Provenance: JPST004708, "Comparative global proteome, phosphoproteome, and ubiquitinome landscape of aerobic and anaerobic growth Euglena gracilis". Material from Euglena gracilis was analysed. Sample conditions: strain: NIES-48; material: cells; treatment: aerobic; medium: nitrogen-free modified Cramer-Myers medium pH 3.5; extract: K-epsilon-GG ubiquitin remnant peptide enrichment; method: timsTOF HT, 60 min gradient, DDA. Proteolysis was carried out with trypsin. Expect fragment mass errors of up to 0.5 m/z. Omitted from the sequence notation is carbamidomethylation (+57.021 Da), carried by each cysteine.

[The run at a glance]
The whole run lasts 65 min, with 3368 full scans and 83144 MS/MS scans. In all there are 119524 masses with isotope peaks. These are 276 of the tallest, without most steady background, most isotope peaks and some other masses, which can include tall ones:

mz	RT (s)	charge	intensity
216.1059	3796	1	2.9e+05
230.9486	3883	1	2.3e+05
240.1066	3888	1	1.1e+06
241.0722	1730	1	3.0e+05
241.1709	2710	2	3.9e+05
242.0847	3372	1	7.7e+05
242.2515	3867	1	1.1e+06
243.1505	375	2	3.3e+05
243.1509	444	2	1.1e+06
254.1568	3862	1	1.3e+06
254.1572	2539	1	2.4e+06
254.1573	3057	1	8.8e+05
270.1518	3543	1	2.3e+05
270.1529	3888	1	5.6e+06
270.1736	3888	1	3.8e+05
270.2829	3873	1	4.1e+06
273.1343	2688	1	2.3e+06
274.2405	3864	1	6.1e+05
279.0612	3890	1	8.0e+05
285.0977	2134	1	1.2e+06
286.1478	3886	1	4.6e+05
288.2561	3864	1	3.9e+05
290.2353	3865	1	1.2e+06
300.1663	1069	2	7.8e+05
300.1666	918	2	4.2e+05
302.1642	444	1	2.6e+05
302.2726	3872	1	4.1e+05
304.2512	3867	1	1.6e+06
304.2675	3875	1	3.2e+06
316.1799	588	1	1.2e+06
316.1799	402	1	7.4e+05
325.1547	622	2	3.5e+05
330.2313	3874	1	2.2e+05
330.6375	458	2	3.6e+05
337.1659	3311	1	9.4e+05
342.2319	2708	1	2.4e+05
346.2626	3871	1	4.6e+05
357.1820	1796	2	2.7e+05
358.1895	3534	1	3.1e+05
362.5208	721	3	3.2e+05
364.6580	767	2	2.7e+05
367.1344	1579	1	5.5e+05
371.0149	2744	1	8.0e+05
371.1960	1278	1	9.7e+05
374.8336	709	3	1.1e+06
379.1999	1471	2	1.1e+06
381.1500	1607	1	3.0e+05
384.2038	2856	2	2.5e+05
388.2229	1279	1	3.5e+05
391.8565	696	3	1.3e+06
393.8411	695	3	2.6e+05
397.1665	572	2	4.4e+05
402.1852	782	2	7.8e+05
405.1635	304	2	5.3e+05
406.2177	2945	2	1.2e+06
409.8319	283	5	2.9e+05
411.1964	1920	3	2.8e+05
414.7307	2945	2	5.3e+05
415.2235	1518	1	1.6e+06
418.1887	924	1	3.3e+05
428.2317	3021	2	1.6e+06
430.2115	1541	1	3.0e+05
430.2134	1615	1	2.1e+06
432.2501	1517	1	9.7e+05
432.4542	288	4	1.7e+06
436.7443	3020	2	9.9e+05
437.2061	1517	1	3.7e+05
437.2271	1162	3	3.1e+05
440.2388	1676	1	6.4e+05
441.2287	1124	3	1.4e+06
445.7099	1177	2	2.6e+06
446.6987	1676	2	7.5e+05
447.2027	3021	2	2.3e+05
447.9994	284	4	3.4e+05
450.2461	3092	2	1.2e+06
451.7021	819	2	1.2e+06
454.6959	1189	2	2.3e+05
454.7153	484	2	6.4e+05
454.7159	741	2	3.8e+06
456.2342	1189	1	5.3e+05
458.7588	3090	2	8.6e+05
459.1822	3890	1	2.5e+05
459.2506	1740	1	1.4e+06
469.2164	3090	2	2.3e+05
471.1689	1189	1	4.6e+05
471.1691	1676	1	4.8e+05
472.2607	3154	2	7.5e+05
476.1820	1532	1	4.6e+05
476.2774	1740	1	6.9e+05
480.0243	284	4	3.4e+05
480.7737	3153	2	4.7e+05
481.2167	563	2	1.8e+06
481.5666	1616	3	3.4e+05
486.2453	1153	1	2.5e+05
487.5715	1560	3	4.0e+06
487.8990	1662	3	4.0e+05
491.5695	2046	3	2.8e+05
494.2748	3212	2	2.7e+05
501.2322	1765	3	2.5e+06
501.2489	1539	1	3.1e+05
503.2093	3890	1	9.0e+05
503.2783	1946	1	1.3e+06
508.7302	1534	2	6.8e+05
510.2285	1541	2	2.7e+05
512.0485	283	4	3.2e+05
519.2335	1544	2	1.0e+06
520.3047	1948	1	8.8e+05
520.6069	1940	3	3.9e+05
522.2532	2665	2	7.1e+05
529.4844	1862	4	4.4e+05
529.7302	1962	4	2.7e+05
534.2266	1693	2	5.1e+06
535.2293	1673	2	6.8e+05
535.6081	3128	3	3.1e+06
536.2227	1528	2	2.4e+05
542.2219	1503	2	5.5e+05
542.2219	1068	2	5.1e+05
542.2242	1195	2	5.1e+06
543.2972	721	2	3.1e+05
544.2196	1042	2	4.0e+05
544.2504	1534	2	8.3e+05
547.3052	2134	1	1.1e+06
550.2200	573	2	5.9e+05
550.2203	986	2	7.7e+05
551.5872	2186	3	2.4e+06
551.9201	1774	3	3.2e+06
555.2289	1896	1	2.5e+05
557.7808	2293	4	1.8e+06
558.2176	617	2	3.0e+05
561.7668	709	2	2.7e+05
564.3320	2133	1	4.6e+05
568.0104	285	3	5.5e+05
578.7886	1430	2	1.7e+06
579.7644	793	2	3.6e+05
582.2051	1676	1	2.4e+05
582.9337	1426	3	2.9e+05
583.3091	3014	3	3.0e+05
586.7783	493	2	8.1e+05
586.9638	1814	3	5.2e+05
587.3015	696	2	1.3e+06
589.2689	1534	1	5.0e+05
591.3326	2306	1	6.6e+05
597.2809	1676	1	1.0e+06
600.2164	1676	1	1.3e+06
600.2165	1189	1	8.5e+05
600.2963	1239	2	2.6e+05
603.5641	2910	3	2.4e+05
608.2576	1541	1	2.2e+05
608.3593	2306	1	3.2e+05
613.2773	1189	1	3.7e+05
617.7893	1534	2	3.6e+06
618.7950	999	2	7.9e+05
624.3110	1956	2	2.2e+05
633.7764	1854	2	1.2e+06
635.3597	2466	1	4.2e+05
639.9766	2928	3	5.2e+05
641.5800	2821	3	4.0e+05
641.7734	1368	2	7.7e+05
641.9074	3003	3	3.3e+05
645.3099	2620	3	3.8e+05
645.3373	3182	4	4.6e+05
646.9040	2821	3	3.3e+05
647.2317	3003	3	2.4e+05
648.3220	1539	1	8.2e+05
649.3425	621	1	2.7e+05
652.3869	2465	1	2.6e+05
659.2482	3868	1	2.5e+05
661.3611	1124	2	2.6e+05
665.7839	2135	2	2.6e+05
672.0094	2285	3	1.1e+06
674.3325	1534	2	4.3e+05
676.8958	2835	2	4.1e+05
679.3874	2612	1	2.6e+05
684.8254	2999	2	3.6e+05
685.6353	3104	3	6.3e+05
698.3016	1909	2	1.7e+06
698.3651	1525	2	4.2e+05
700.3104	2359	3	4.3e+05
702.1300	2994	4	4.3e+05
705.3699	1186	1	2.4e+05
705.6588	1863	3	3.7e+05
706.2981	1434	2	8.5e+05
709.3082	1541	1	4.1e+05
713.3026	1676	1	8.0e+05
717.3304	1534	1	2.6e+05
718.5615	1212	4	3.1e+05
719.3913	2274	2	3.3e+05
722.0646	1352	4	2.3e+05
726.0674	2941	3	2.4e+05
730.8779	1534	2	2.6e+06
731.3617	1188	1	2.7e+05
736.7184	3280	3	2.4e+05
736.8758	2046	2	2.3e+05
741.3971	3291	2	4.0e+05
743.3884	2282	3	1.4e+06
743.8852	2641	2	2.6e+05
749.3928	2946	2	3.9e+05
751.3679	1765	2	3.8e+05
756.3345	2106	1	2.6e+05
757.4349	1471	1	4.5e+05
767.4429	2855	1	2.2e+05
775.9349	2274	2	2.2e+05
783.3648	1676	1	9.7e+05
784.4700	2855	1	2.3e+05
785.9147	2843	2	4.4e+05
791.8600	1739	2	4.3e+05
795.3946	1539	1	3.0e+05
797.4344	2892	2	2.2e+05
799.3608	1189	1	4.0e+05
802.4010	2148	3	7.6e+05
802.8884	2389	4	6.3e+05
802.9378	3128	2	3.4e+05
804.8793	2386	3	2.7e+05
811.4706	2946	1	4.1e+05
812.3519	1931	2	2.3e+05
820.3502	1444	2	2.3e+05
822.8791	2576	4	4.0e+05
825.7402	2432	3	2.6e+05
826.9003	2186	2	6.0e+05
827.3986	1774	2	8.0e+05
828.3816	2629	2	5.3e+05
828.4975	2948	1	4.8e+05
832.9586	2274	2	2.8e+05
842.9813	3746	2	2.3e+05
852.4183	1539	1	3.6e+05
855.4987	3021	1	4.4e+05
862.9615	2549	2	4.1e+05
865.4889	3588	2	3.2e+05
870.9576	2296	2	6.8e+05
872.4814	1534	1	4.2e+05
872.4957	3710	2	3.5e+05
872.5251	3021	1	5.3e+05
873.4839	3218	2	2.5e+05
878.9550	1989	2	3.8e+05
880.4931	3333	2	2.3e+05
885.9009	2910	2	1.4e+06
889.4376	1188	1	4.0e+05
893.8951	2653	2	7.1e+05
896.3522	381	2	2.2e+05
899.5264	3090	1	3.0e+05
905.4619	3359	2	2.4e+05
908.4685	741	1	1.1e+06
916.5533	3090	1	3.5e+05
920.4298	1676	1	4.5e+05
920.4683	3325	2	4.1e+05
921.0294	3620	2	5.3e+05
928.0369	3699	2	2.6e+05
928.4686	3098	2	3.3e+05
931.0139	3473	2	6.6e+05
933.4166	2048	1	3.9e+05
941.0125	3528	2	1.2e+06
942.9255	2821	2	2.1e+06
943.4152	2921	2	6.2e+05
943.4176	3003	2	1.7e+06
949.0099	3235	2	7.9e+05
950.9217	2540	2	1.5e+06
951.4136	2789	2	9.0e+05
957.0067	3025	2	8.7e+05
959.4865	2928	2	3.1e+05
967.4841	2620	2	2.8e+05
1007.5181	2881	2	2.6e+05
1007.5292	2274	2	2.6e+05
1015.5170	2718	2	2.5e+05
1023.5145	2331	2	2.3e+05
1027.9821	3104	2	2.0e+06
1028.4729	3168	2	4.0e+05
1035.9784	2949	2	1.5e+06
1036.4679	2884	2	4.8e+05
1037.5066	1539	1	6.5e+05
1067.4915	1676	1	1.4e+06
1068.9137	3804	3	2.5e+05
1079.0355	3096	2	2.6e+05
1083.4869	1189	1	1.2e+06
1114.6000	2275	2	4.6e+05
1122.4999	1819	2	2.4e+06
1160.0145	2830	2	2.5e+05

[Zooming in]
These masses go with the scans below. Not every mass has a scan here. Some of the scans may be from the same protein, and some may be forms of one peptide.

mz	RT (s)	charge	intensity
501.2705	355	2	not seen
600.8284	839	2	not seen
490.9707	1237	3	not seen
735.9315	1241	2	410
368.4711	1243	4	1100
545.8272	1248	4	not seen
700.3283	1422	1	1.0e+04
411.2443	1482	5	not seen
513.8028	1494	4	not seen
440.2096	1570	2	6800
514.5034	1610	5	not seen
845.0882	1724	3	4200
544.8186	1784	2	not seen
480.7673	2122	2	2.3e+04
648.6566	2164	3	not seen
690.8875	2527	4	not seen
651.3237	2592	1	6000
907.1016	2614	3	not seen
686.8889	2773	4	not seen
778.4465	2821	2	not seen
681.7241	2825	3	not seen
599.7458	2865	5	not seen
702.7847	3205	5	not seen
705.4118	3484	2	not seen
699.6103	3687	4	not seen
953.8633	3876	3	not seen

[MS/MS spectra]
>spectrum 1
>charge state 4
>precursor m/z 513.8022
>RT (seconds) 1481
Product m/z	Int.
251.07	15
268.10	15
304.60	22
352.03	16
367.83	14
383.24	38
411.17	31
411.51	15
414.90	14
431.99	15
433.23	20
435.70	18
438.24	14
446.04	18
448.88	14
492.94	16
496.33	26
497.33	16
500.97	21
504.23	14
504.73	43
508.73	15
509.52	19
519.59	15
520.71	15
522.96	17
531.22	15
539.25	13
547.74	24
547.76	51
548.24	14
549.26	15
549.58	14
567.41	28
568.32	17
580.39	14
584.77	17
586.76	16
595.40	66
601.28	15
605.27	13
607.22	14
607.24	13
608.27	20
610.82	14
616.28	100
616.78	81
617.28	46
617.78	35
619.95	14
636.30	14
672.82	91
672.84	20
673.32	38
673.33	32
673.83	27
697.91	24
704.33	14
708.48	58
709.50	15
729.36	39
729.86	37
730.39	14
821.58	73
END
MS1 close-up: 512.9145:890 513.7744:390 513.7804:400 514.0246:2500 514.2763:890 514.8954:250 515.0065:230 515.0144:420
Candidate: RIILVLIHSHNRYVYR (0.99)
Peaks accounted for:
383.24 b3
411.17 y9+++ or b7++
496.33 b4
547.76 y8++
595.40 b5
616.28 y9++
672.82 y10++
708.48 b6
709.50 b6 iso1
729.36 y11++
821.58 b7

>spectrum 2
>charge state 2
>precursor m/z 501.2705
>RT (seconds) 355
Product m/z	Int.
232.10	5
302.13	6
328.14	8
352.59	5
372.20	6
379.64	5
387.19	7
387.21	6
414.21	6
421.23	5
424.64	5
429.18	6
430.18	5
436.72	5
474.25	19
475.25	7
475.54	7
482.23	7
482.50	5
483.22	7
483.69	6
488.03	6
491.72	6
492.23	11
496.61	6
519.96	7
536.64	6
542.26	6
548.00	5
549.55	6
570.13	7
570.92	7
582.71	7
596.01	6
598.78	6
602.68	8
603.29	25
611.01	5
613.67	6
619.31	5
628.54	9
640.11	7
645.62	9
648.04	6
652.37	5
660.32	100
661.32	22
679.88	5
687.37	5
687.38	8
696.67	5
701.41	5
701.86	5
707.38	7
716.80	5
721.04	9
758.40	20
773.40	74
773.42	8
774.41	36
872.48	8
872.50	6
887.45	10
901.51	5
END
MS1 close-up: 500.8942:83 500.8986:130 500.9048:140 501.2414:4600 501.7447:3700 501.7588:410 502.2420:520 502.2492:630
Candidate: EVLGEK[GG]GR (0.99)
Peaks accounted for:
232.10 y2
474.25 y3
475.25 y3 iso1
492.23 precursor-H2O++
603.29 y4
660.32 y5
661.32 y5 iso1
773.40 y6
872.48 y7

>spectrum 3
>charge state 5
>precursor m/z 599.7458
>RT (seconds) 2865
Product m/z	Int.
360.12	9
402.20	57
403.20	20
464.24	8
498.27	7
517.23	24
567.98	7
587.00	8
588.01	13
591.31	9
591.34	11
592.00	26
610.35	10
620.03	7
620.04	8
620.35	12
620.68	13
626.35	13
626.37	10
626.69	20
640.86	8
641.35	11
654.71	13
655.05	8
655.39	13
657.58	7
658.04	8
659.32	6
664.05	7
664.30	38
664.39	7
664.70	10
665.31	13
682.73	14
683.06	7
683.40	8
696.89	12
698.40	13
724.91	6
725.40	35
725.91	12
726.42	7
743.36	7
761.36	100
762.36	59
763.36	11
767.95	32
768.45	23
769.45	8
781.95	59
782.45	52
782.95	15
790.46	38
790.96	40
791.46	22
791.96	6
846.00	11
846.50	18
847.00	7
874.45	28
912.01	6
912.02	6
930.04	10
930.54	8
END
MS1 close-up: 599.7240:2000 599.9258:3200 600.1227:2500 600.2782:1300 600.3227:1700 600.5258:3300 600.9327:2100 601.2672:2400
Candidate: AVRHVYLRQGVLGIKVSIMLPFDPTGK (0.99)
Peaks accounted for:
402.20 y4
403.20 y4 iso1
464.24 b4
498.27 b8++
517.23 y5
664.30 y6
696.89 b12++
698.40 a6
725.40 b13++
726.42 b6
743.36 y7-H2O
761.36 y7
762.36 y7 iso1
781.95 b14++
846.50 b15++
874.45 y8
930.04 b17-H2O++

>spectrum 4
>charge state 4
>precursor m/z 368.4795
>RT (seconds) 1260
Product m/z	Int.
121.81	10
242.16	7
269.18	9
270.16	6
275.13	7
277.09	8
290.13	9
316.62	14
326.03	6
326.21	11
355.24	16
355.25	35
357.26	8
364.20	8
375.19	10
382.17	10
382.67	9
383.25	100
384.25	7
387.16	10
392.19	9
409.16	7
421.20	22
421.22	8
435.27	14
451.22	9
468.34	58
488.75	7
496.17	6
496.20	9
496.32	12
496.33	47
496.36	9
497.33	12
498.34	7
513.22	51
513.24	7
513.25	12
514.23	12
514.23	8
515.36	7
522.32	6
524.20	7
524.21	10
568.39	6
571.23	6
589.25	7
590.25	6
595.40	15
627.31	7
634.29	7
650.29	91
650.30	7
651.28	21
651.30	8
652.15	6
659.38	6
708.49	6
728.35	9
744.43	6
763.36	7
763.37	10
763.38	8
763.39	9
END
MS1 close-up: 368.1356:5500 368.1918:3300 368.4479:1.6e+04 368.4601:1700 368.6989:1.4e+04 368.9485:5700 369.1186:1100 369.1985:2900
Relative to scan 1, the neutral mass is about 581.29 Da lighter. Recurring here: that scan's b3, b4, b5 and b6. Shifted by that mass, divided by the ion's charge: scan 1's y10++ to 382.17 (y6++ here).
Candidate: RIILVLIHSHNR (0.99)
Peaks accounted for:
242.16 a2
355.24 a3 or b6++
382.17 y6++
383.25 b3
384.25 b3 iso1
409.16 y3-NH3
468.34 a4
496.33 b4
513.22 y4
595.40 b5
650.29 y5
708.49 b6
763.37 y6

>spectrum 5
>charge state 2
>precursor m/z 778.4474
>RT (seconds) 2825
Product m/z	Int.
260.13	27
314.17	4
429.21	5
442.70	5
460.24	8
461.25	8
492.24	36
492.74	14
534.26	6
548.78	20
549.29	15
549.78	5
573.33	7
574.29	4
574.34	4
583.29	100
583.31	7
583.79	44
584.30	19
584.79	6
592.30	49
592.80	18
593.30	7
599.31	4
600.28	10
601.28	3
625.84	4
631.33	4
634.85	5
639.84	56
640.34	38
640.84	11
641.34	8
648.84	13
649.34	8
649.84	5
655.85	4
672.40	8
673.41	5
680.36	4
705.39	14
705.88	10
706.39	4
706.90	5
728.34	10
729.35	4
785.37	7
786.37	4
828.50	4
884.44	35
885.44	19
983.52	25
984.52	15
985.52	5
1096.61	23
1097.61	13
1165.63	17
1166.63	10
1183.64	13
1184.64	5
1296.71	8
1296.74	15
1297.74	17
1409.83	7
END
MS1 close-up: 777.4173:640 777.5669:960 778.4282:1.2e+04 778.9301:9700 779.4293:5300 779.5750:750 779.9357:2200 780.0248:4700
Candidate: EGGRTVGAGVVLSIIQ (0.99)
Peaks accounted for:
260.13 y2
442.70 b10++
460.24 y4
492.24 b11++
548.78 b12++
573.33 y5
583.29 b6-NH3
592.30 b13++
600.28 b6
601.28 b6 iso1
639.84 b14-H2O++
640.34 b7-NH3
648.84 b14++
672.40 y6
673.41 y6 iso1
728.34 b8
729.35 b8 iso1
785.37 b9
786.37 b9 iso1
828.50 y8
884.44 b10
885.44 b10 iso1
983.52 b11
984.52 b11 iso1
1096.61 b12
1097.61 b12 iso1
1165.63 b13-H2O
1183.64 b13
1184.64 b13 iso1
1296.74 b14

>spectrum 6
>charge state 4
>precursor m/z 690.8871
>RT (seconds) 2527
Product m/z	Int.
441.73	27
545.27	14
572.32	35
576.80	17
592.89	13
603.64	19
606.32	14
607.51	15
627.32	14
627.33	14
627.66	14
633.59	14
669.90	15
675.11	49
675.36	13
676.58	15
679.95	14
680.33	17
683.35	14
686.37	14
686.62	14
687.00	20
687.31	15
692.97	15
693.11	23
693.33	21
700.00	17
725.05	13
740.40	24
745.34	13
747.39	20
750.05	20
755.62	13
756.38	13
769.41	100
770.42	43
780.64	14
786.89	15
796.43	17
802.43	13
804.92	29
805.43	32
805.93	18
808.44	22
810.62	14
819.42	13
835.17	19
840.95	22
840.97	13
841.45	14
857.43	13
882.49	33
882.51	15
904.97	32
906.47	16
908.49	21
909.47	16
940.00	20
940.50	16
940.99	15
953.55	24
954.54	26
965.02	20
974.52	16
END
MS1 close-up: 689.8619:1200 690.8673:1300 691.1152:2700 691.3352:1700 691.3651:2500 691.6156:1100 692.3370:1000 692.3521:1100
Candidate: VANRGLSAIAQAESLRYKLM[Oxidation]GGLAVR (0.90)
Peaks accounted for:
572.32 y6
680.33 b7-H2O
740.40 y13++
769.41 b8
770.42 b8 iso1
805.43 y14++
819.42 b16++
882.49 b9
904.97 y16++
940.00 y17++
953.55 b10
965.02 b18++

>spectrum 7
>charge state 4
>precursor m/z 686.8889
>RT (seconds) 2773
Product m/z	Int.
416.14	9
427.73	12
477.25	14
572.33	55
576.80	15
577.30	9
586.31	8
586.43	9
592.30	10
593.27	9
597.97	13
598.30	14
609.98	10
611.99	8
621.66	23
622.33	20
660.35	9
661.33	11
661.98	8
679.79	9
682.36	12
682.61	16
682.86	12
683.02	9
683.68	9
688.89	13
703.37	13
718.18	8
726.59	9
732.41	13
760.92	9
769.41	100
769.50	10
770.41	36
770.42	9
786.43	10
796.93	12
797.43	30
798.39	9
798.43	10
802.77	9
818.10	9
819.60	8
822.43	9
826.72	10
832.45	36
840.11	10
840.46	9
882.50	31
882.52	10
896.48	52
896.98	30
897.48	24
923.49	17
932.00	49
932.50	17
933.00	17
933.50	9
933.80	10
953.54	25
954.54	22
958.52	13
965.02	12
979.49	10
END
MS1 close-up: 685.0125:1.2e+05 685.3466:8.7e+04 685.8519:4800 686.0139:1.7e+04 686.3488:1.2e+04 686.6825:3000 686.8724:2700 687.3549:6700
Against scan 6, the neutral mass is about 15.99 Da lighter. The peaks in common include that scan's b8, b9, b10, b16++, b18++ and y6. Shifted by that mass, divided by the ion's charge: that scan's y16++ to 896.48, y17++ to 932.00.
Candidate: VANRGLSAIAQAESLRYKLMGGLAVR (0.99)
Peaks accounted for:
477.25 b10++
572.33 y6
576.80 b12++
703.37 y7
732.41 y13++ or b15-H2O++
769.41 b8
796.93 y14++
819.60 b16++
832.45 y15++
882.50 b9
896.48 y16++
932.00 y17++
953.54 b10
965.02 b18++

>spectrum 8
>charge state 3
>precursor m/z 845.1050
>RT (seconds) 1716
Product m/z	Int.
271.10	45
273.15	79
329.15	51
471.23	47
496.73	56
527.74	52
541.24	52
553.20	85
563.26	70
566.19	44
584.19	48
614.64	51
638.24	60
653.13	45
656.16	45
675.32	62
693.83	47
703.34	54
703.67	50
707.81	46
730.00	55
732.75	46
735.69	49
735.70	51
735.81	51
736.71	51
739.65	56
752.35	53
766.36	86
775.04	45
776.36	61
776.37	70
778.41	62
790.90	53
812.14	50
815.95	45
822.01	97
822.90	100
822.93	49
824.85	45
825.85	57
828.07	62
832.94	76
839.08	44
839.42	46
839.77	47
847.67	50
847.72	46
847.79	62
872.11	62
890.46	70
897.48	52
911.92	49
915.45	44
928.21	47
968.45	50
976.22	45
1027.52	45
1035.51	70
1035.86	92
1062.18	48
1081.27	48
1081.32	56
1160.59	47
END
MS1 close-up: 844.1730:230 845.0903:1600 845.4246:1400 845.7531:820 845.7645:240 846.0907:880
Candidate: TINPHTKFDSQVYILTKEEGGR (0.90)
Peaks accounted for:
329.15 b3
563.26 b5
675.32 y6
766.36 b13++
776.37 y7
822.90 b14++
839.42 precursor-H2O+++

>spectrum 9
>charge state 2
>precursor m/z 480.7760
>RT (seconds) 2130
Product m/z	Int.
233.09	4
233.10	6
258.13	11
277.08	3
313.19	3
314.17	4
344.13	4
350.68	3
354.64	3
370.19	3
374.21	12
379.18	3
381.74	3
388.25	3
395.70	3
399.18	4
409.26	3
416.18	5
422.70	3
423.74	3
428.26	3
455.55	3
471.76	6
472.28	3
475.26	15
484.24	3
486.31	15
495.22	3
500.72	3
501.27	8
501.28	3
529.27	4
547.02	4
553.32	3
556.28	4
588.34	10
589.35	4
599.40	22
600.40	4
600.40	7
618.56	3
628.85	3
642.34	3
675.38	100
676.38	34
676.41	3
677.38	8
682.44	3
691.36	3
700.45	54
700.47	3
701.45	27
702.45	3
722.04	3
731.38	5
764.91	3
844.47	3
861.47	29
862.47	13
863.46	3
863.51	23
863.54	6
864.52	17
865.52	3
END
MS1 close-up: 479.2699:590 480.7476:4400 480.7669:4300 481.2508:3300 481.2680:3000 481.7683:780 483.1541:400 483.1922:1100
Candidate: VWSLTNLK (0.99)
Peaks accounted for:
258.13 a2
374.21 y3
475.26 y4
486.31 b4
588.34 y5
589.35 y5 iso1
675.38 y6
676.38 y6 iso1
844.47 y7-NH3
861.47 y7
862.47 y7 iso1

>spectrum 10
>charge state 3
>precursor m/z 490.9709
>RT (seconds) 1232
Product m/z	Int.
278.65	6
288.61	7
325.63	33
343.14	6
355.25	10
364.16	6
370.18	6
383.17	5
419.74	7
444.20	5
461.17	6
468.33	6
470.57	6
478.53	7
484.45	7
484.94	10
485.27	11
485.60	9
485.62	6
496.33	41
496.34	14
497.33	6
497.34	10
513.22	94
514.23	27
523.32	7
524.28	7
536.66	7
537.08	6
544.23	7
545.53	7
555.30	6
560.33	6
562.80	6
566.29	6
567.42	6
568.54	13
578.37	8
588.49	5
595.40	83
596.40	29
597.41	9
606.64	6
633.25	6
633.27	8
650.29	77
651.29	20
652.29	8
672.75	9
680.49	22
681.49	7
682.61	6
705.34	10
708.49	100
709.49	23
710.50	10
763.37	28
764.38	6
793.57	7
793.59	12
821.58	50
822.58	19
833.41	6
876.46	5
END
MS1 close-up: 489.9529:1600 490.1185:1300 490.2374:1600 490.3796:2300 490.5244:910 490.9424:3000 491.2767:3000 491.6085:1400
The same neutral mass as scan 4, in a different charge state and at about the same time. Shared peaks include that scan's b3, b4, b5, b6, y4, y5 and y6.
Candidate: RIILVLIHSHNR (0.99)
Peaks accounted for:
325.63 y5++
355.25 a3 or b6++
383.17 b3
485.27 precursor-H2O+++
496.33 b4
513.22 y4
514.23 y4 iso1
523.32 b9++
578.37 b5-NH3
595.40 b5
596.40 b5 iso1
633.27 y5-NH3
650.29 y5
651.29 y5 iso1
708.49 b6
709.49 b6 iso1
763.37 y6
764.38 y6 iso1
821.58 b7
822.58 b7 iso1
876.46 y7

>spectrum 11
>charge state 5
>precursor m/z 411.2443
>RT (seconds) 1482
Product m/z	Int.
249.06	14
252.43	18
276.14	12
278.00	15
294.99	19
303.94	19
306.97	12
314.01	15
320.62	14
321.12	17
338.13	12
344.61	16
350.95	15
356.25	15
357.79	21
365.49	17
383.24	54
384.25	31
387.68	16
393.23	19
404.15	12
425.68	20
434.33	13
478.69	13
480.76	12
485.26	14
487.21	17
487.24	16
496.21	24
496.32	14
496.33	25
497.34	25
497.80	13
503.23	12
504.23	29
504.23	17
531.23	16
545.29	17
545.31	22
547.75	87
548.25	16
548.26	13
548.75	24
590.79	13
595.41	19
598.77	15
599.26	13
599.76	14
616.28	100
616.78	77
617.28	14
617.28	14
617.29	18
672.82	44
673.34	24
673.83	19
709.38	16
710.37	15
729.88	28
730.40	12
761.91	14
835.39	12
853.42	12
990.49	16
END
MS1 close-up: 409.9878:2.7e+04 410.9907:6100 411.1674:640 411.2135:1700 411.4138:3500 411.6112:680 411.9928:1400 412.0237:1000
Same neutral mass as scan 1, at another charge and at about the same time. Shared peaks include scan 1's b3, b4, b5, y8++, y9++ and y10++.
Candidate: RIILVLIHSHNRYVYR (0.99)
Peaks accounted for:
338.13 y2
383.24 b3
496.33 b4
547.75 y8++
595.41 b5
616.28 y9++
672.82 y10++
835.39 y13++
853.42 y6-NH3
990.49 y7-NH3

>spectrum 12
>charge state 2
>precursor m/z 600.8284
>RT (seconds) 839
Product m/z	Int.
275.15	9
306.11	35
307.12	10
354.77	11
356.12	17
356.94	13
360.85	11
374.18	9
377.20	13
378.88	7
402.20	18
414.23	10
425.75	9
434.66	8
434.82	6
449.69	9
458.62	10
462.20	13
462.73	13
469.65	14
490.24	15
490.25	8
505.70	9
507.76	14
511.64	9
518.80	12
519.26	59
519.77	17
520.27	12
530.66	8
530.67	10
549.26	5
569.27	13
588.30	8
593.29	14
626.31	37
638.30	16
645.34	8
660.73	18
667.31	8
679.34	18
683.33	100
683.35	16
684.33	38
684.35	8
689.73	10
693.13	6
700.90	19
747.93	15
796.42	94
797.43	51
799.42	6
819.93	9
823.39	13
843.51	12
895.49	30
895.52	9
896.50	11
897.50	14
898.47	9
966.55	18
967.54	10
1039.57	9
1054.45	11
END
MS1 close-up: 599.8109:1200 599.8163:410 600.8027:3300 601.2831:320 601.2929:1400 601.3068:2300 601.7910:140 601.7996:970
Candidate: YAAVIGHSVGAR (0.99)
Peaks accounted for:
306.11 b3
377.20 a4
402.20 y4
490.24 a5
519.26 y11++
626.31 y6
683.33 y7
796.42 y8
797.43 y8 iso1
799.42 b8
895.49 y9
966.55 y10
967.54 y10 iso1

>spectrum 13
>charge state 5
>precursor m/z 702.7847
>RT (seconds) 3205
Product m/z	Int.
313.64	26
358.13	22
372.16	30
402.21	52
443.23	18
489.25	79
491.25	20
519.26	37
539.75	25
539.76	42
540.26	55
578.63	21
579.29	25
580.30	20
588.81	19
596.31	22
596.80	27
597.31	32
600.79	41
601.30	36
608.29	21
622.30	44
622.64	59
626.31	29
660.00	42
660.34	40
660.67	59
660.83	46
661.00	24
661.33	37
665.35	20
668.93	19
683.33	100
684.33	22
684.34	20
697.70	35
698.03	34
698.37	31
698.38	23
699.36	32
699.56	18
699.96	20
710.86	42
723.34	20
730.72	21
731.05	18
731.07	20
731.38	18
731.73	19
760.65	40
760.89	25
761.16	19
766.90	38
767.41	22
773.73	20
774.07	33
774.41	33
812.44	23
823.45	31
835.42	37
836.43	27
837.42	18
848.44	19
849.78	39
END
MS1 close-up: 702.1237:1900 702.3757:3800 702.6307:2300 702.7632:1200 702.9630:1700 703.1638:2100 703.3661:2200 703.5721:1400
Against scan 12, the neutral mass is about 2309.24 Da heavier. Shared peaks include that scan's y4, y6 and y7.
Candidate: [Gln->pyro-Glu]-QFLVHNLKDLEVLLMYNKKYAAVIGHSVGAR (0.99)
Peaks accounted for:
372.16 b3
402.21 y4
489.25 y5
539.76 b9++
596.31 b10++
608.29 b5
622.64 y17+++
626.31 y6
660.83 b11++
665.35 y7-H2O or y13++
683.33 y7
684.33 y7 iso1
698.03 y19+++
699.36 precursor-H2O^5
766.90 b13++
774.07 y21+++
823.45 b14++
835.42 b7

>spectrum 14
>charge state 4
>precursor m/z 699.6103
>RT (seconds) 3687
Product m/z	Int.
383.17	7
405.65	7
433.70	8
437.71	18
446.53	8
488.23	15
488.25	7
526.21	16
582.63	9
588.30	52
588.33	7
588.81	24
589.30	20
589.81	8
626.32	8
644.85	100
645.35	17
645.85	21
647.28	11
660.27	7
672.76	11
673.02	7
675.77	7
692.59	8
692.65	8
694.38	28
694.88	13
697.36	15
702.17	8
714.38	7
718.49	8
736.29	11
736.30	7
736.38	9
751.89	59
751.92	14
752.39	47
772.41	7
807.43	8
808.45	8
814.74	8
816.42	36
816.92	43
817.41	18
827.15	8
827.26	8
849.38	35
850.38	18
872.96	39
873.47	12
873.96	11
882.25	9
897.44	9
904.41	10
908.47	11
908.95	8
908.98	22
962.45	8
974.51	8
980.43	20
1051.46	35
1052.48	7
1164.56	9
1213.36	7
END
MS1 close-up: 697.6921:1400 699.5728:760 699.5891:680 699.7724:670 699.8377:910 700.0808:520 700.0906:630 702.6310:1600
Candidate: DTEKDFLMAIEDVLSITGRGTVATGR (0.99)
Peaks accounted for:
437.71 y9++
488.23 y10++
526.21 b9++
582.63 y17+++ or b10++
588.30 y12++
644.85 y13++
647.28 b11++
694.38 y14++
736.29 b6
751.89 y15++
807.43 y16-H2O++
816.92 y16++
817.41 y8
849.38 b7
850.38 b7 iso1
872.96 y17++
908.98 y18++
962.45 b8-H2O
974.51 y19++
980.43 b8
1051.46 b9
1052.48 b9 iso1
1164.56 b10

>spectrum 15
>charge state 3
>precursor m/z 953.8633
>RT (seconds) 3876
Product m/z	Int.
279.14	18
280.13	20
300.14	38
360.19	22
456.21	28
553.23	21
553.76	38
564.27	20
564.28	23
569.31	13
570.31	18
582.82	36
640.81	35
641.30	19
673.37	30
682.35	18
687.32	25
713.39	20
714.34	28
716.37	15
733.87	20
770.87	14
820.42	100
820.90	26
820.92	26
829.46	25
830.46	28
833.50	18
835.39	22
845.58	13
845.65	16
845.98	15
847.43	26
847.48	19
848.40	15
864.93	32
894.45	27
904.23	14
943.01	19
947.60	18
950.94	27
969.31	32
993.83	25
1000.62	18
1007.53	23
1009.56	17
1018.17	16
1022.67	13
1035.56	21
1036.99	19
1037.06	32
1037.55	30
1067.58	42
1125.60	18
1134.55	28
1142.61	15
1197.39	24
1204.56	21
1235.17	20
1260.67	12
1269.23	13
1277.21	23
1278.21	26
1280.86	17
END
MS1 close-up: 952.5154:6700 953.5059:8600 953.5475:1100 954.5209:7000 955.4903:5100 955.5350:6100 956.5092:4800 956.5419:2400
Candidate: IWLACRFWFFLVFLIGILDGIFL (0.99)
Peaks accounted for:
279.14 y2
300.14 b2
564.28 y5
640.81 b9++
714.34 b10++
770.87 b11++
820.42 b12++
829.46 y8-H2O
847.43 y8
894.45 b13++
947.60 b7
950.94 b14++
1007.53 b15++
1035.56 b16++
1197.39 b19-H2O++
1235.17 b20++
1280.86 y21++

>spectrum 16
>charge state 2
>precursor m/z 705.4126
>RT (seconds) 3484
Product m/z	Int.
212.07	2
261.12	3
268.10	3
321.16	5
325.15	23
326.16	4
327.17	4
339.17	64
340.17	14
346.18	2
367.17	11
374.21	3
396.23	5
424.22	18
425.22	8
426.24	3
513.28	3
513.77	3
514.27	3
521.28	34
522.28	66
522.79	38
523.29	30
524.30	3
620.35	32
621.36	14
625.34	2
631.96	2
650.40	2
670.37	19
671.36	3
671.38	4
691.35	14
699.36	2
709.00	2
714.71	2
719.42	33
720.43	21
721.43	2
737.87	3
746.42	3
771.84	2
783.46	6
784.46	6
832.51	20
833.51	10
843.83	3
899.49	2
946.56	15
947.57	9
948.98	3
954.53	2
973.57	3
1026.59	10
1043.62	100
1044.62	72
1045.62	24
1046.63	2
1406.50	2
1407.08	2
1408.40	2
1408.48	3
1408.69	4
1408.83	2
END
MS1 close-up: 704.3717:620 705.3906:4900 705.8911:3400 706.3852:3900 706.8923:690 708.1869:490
Candidate: [Gln->pyro-Glu]-QVGVPNIVVFLNK (0.99)
Peaks accounted for:
261.12 y2
268.10 b3
339.17 a4
367.17 b4
374.21 y3
521.28 y4
522.28 y9++
620.35 y5
621.36 y5 iso1
691.35 b7
719.42 y6
832.51 y7
833.51 y7 iso1
946.56 y8
947.57 y8 iso1
1026.59 y9-NH3
1043.62 y9
1044.62 y9 iso1

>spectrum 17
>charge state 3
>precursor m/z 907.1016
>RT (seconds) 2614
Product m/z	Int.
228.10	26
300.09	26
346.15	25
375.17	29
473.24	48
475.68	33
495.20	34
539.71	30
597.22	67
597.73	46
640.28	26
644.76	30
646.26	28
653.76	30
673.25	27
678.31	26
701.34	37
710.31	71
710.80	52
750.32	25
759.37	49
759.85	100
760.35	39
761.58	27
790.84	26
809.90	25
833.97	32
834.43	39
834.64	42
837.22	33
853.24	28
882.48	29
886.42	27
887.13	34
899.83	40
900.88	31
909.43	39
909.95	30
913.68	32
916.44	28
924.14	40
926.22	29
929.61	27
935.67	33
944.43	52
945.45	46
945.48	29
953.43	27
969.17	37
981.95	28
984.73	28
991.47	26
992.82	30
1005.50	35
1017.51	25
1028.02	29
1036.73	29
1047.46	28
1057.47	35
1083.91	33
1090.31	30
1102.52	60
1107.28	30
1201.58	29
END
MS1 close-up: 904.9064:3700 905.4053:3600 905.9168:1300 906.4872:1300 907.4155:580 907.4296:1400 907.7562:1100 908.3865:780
Candidate: NM[Oxidation]ITGAAQM[Oxidation]DGAILVVSAADGPMPQTK (0.60)
Peaks accounted for:
375.17 b3
473.24 y4
653.76 b13++
701.34 y6
710.31 b14++
759.85 b15++
853.24 b17++
924.14 b19++
944.43 y9
981.95 b20++
1047.46 b10-H2O
1102.52 y11
1201.58 y12

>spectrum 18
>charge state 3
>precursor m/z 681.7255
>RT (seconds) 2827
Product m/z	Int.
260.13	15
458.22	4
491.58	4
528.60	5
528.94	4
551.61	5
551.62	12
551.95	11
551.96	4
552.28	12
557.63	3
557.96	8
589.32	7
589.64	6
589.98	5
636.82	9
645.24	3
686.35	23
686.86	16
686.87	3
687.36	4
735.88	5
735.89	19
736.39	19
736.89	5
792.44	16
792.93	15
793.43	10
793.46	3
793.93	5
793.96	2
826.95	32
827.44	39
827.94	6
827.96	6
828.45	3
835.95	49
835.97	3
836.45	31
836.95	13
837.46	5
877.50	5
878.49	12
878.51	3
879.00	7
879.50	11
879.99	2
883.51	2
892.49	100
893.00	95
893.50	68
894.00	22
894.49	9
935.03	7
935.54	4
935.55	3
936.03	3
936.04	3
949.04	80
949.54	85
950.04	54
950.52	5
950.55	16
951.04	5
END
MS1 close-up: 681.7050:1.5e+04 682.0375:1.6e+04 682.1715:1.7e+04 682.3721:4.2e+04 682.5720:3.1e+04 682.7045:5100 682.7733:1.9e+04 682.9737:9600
Compared with scan 5, this peptide measures about 487.27 Da heavier. The peaks in common include scan 5's y2. Moved by the same mass, divided by the ion's charge: that scan's b10++ to 686.35 (b14++ here), b11++ to 735.89 (b15++ here), b12++ to 792.44 (b16++ here), b13++ to 835.95 (b17++ here), b14++ to 892.49 (b18++ here).
Candidate: FAIREGGRTVGAGVVLSIIQ (0.90)
Peaks accounted for:
260.13 y2
636.82 b13++
686.35 b14++
735.89 b15++
792.44 b16++
826.95 b17-H2O++
835.95 b17++
892.49 b18++
949.54 b19++

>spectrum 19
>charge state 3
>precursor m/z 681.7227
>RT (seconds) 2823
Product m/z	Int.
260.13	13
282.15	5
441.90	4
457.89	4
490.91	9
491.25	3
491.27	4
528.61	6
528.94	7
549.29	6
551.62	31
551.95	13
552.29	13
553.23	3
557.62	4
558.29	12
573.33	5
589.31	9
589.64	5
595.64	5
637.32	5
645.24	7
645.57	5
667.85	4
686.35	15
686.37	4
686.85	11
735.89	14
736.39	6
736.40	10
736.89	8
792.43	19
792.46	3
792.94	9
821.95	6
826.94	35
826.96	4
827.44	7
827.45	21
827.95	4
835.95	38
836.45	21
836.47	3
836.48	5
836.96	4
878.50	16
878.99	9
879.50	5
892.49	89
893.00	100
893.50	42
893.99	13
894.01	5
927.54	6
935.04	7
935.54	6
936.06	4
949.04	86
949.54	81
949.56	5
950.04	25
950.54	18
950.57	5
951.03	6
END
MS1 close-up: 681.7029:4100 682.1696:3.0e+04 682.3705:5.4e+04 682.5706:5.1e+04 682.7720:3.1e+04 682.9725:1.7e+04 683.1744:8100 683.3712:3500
The same precursor as scan 18 and at about the same time. The peaks in common include that scan's b14++, b15++, b16++, b17++, b19++ and y2.
Candidate: FAIREGGRTVGAGVVLSIIQ (0.90)
Peaks accounted for:
260.13 y2
573.33 y5
686.35 b14++
735.89 b15++
792.43 b16++
826.94 b17-H2O++
835.95 b17++
893.00 b18++
949.54 b19++

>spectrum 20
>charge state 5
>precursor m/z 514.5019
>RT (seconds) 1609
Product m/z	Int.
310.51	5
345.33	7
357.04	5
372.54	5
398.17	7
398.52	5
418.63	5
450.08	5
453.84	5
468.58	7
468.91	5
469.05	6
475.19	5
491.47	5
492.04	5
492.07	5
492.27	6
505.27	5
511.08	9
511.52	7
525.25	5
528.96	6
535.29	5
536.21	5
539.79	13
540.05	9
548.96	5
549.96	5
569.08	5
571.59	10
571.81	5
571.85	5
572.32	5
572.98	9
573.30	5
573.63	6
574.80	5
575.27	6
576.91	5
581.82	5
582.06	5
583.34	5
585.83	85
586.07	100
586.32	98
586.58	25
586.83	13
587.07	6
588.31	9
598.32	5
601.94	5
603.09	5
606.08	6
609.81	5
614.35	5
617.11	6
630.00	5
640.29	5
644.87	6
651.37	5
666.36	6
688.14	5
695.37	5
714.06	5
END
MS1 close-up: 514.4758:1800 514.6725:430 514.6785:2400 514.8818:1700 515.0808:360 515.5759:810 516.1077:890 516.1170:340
Candidate: none found

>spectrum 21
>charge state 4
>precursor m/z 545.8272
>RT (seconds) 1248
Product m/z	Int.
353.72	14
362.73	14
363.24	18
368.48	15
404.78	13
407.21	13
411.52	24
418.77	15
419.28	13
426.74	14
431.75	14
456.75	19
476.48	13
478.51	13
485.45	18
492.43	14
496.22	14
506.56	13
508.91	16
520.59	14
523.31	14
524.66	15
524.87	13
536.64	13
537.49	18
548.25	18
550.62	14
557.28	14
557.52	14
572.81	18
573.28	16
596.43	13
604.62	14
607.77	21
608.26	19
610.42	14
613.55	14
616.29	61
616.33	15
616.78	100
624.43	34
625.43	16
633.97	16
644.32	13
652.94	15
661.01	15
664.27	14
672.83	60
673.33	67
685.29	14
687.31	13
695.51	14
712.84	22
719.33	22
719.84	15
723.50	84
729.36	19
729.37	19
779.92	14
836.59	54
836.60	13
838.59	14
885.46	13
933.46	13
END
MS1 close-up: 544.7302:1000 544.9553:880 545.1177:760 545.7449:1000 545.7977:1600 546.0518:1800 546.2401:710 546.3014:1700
Compared with scan 11, this peptide measures about 128.09 Da heavier. Shared peaks include that scan's y9++. Shifted by that mass: scan 11's b4 to 624.43 (b5 here), b5 to 723.50 (b6 here).
Candidate: KRIILVLIHSHNRYVYR (0.90)
Peaks accounted for:
616.78 y9++
624.43 b5
625.43 b5 iso1
673.33 y10++
723.50 b6
729.36 y11++
836.59 b7

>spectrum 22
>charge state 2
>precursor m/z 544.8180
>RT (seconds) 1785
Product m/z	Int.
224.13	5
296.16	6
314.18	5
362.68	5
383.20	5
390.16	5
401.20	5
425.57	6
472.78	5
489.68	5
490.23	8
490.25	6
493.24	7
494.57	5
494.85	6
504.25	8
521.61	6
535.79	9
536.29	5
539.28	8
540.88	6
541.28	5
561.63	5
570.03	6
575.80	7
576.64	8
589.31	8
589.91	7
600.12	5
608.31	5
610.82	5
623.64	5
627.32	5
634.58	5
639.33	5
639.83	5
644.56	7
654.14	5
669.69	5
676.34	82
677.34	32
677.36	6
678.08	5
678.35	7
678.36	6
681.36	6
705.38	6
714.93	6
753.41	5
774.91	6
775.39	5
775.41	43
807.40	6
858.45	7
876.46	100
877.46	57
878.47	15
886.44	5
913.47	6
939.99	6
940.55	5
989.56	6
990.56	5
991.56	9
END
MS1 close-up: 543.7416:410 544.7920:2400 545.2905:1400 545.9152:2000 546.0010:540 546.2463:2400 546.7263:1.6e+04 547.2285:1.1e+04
Candidate: VITVSVISDR (0.99)
Peaks accounted for:
296.16 b3-H2O
314.18 b3
490.23 y4
535.79 precursor-H2O++
589.31 y5
676.34 y6
677.34 y6 iso1
775.41 y7
858.45 y8-H2O
876.46 y8
877.46 y8 iso1
989.56 y9

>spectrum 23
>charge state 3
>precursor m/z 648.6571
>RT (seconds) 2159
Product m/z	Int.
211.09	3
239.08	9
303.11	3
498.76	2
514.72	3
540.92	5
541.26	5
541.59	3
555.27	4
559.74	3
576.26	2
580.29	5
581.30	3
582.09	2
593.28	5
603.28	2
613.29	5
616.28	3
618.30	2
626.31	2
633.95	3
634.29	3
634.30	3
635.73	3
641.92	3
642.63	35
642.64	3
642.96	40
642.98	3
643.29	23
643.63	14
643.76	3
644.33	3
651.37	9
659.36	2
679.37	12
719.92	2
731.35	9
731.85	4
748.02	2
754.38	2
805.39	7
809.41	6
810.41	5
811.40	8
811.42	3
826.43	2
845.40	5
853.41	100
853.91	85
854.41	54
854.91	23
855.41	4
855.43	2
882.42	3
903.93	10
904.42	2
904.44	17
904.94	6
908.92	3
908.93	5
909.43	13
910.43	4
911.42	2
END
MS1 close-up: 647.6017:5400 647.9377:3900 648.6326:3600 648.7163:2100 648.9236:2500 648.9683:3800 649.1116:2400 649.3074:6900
Candidate: HTPFFEGYRPQFYVR (0.99)
Peaks accounted for:
211.09 a2
239.08 b2
642.96 precursor-H2O+++
731.35 y11++ or a6
809.41 y6
853.41 y13++
904.44 y14++

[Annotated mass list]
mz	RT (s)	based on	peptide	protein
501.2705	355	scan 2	EVLGEK[GG]GR	40S ribosomal protein S3 (A0A7L5NVN2)
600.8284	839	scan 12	YAAVIGHSVGAR	Large ribosomal subunit protein eL32 (A0A7L5NU91)
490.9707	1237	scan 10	RIILVLIHSHNR	rps14
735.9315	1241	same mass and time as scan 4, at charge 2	RIILVLIHSHNR	rps14
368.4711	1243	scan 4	RIILVLIHSHNR	rps14
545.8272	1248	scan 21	KRIILVLIHSHNRYVYR	rps14
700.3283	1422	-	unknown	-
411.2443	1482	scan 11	RIILVLIHSHNRYVYR	rps14
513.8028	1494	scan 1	RIILVLIHSHNRYVYR	rps14
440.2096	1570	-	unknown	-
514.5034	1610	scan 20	unknown	-
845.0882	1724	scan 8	TINPHTKFDSQVYILTKEEGGR	tufA
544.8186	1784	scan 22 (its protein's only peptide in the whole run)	VITVSVISDR	40S ribosomal protein S25 (A0A7L5NVI3) (rests on one peptide)
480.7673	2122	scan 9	VWSLTNLK	40S small subunit ribosomal protein RACK1 (A0A7L5NWI3)
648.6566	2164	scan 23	HTPFFEGYRPQFYVR	tufA
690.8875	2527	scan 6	VANRGLSAIAQAESLRYKLM[Oxidation]GGLAVR	40S ribosomal protein S3 (A0A7L5NVN2)
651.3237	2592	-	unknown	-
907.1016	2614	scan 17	NM[Oxidation]ITGAAQM[Oxidation]DGAILVVSAADGPMPQTK (uncertain)	tufA, if the peptide is right
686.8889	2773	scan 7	VANRGLSAIAQAESLRYKLMGGLAVR	40S ribosomal protein S3 (A0A7L5NVN2)
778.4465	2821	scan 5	EGGRTVGAGVVLSIIQ	tufA
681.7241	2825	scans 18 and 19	FAIREGGRTVGAGVVLSIIQ	tufA
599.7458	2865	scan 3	AVRHVYLRQGVLGIKVSIMLPFDPTGK	40S ribosomal protein S3 (A0A7L5NVN2)
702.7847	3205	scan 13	[Gln->pyro-Glu]-QFLVHNLKDLEVLLMYNKKYAAVIGHSVGAR	Large ribosomal subunit protein eL32 (A0A7L5NU91)
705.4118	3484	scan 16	[Gln->pyro-Glu]-QVGVPNIVVFLNK	tufA
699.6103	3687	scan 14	DTEKDFLMAIEDVLSITGRGTVATGR	tufA
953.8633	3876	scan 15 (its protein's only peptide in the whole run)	IWLACRFWFFLVFLIGILDGIFL	psbZ (rests on one peptide)

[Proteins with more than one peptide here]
- Scans 1, 4, 10, 11 and 21: 3 peptides of Small ribosomal subunit protein uS14c (rps14, P11538, Euglena gracilis). These scans cover residues 12-28 of its 100 residues.
- Scans 2, 3, 6 and 7: 3 peptides of 40S ribosomal protein S3 (A0A7L5NVN2, Euglena gracilis). These scans cover residues 59-66, 93-118 and 173-199 of its 220 residues.
- Scans 5, 8, 14, 16, 18, 19 and 23: 6 peptides of Elongation factor Tu, chloroplastic (tufA, P02991, Euglena gracilis). These scans cover residues 125-137, 216-241, 308-344 and 390-409 of its 409 residues. Scan 17 may belong here too.
- Scans 12 and 13: 2 peptides of Large ribosomal subunit protein eL32 (A0A7L5NU91, Euglena gracilis). These scans cover residues 80-110 of its 139 residues.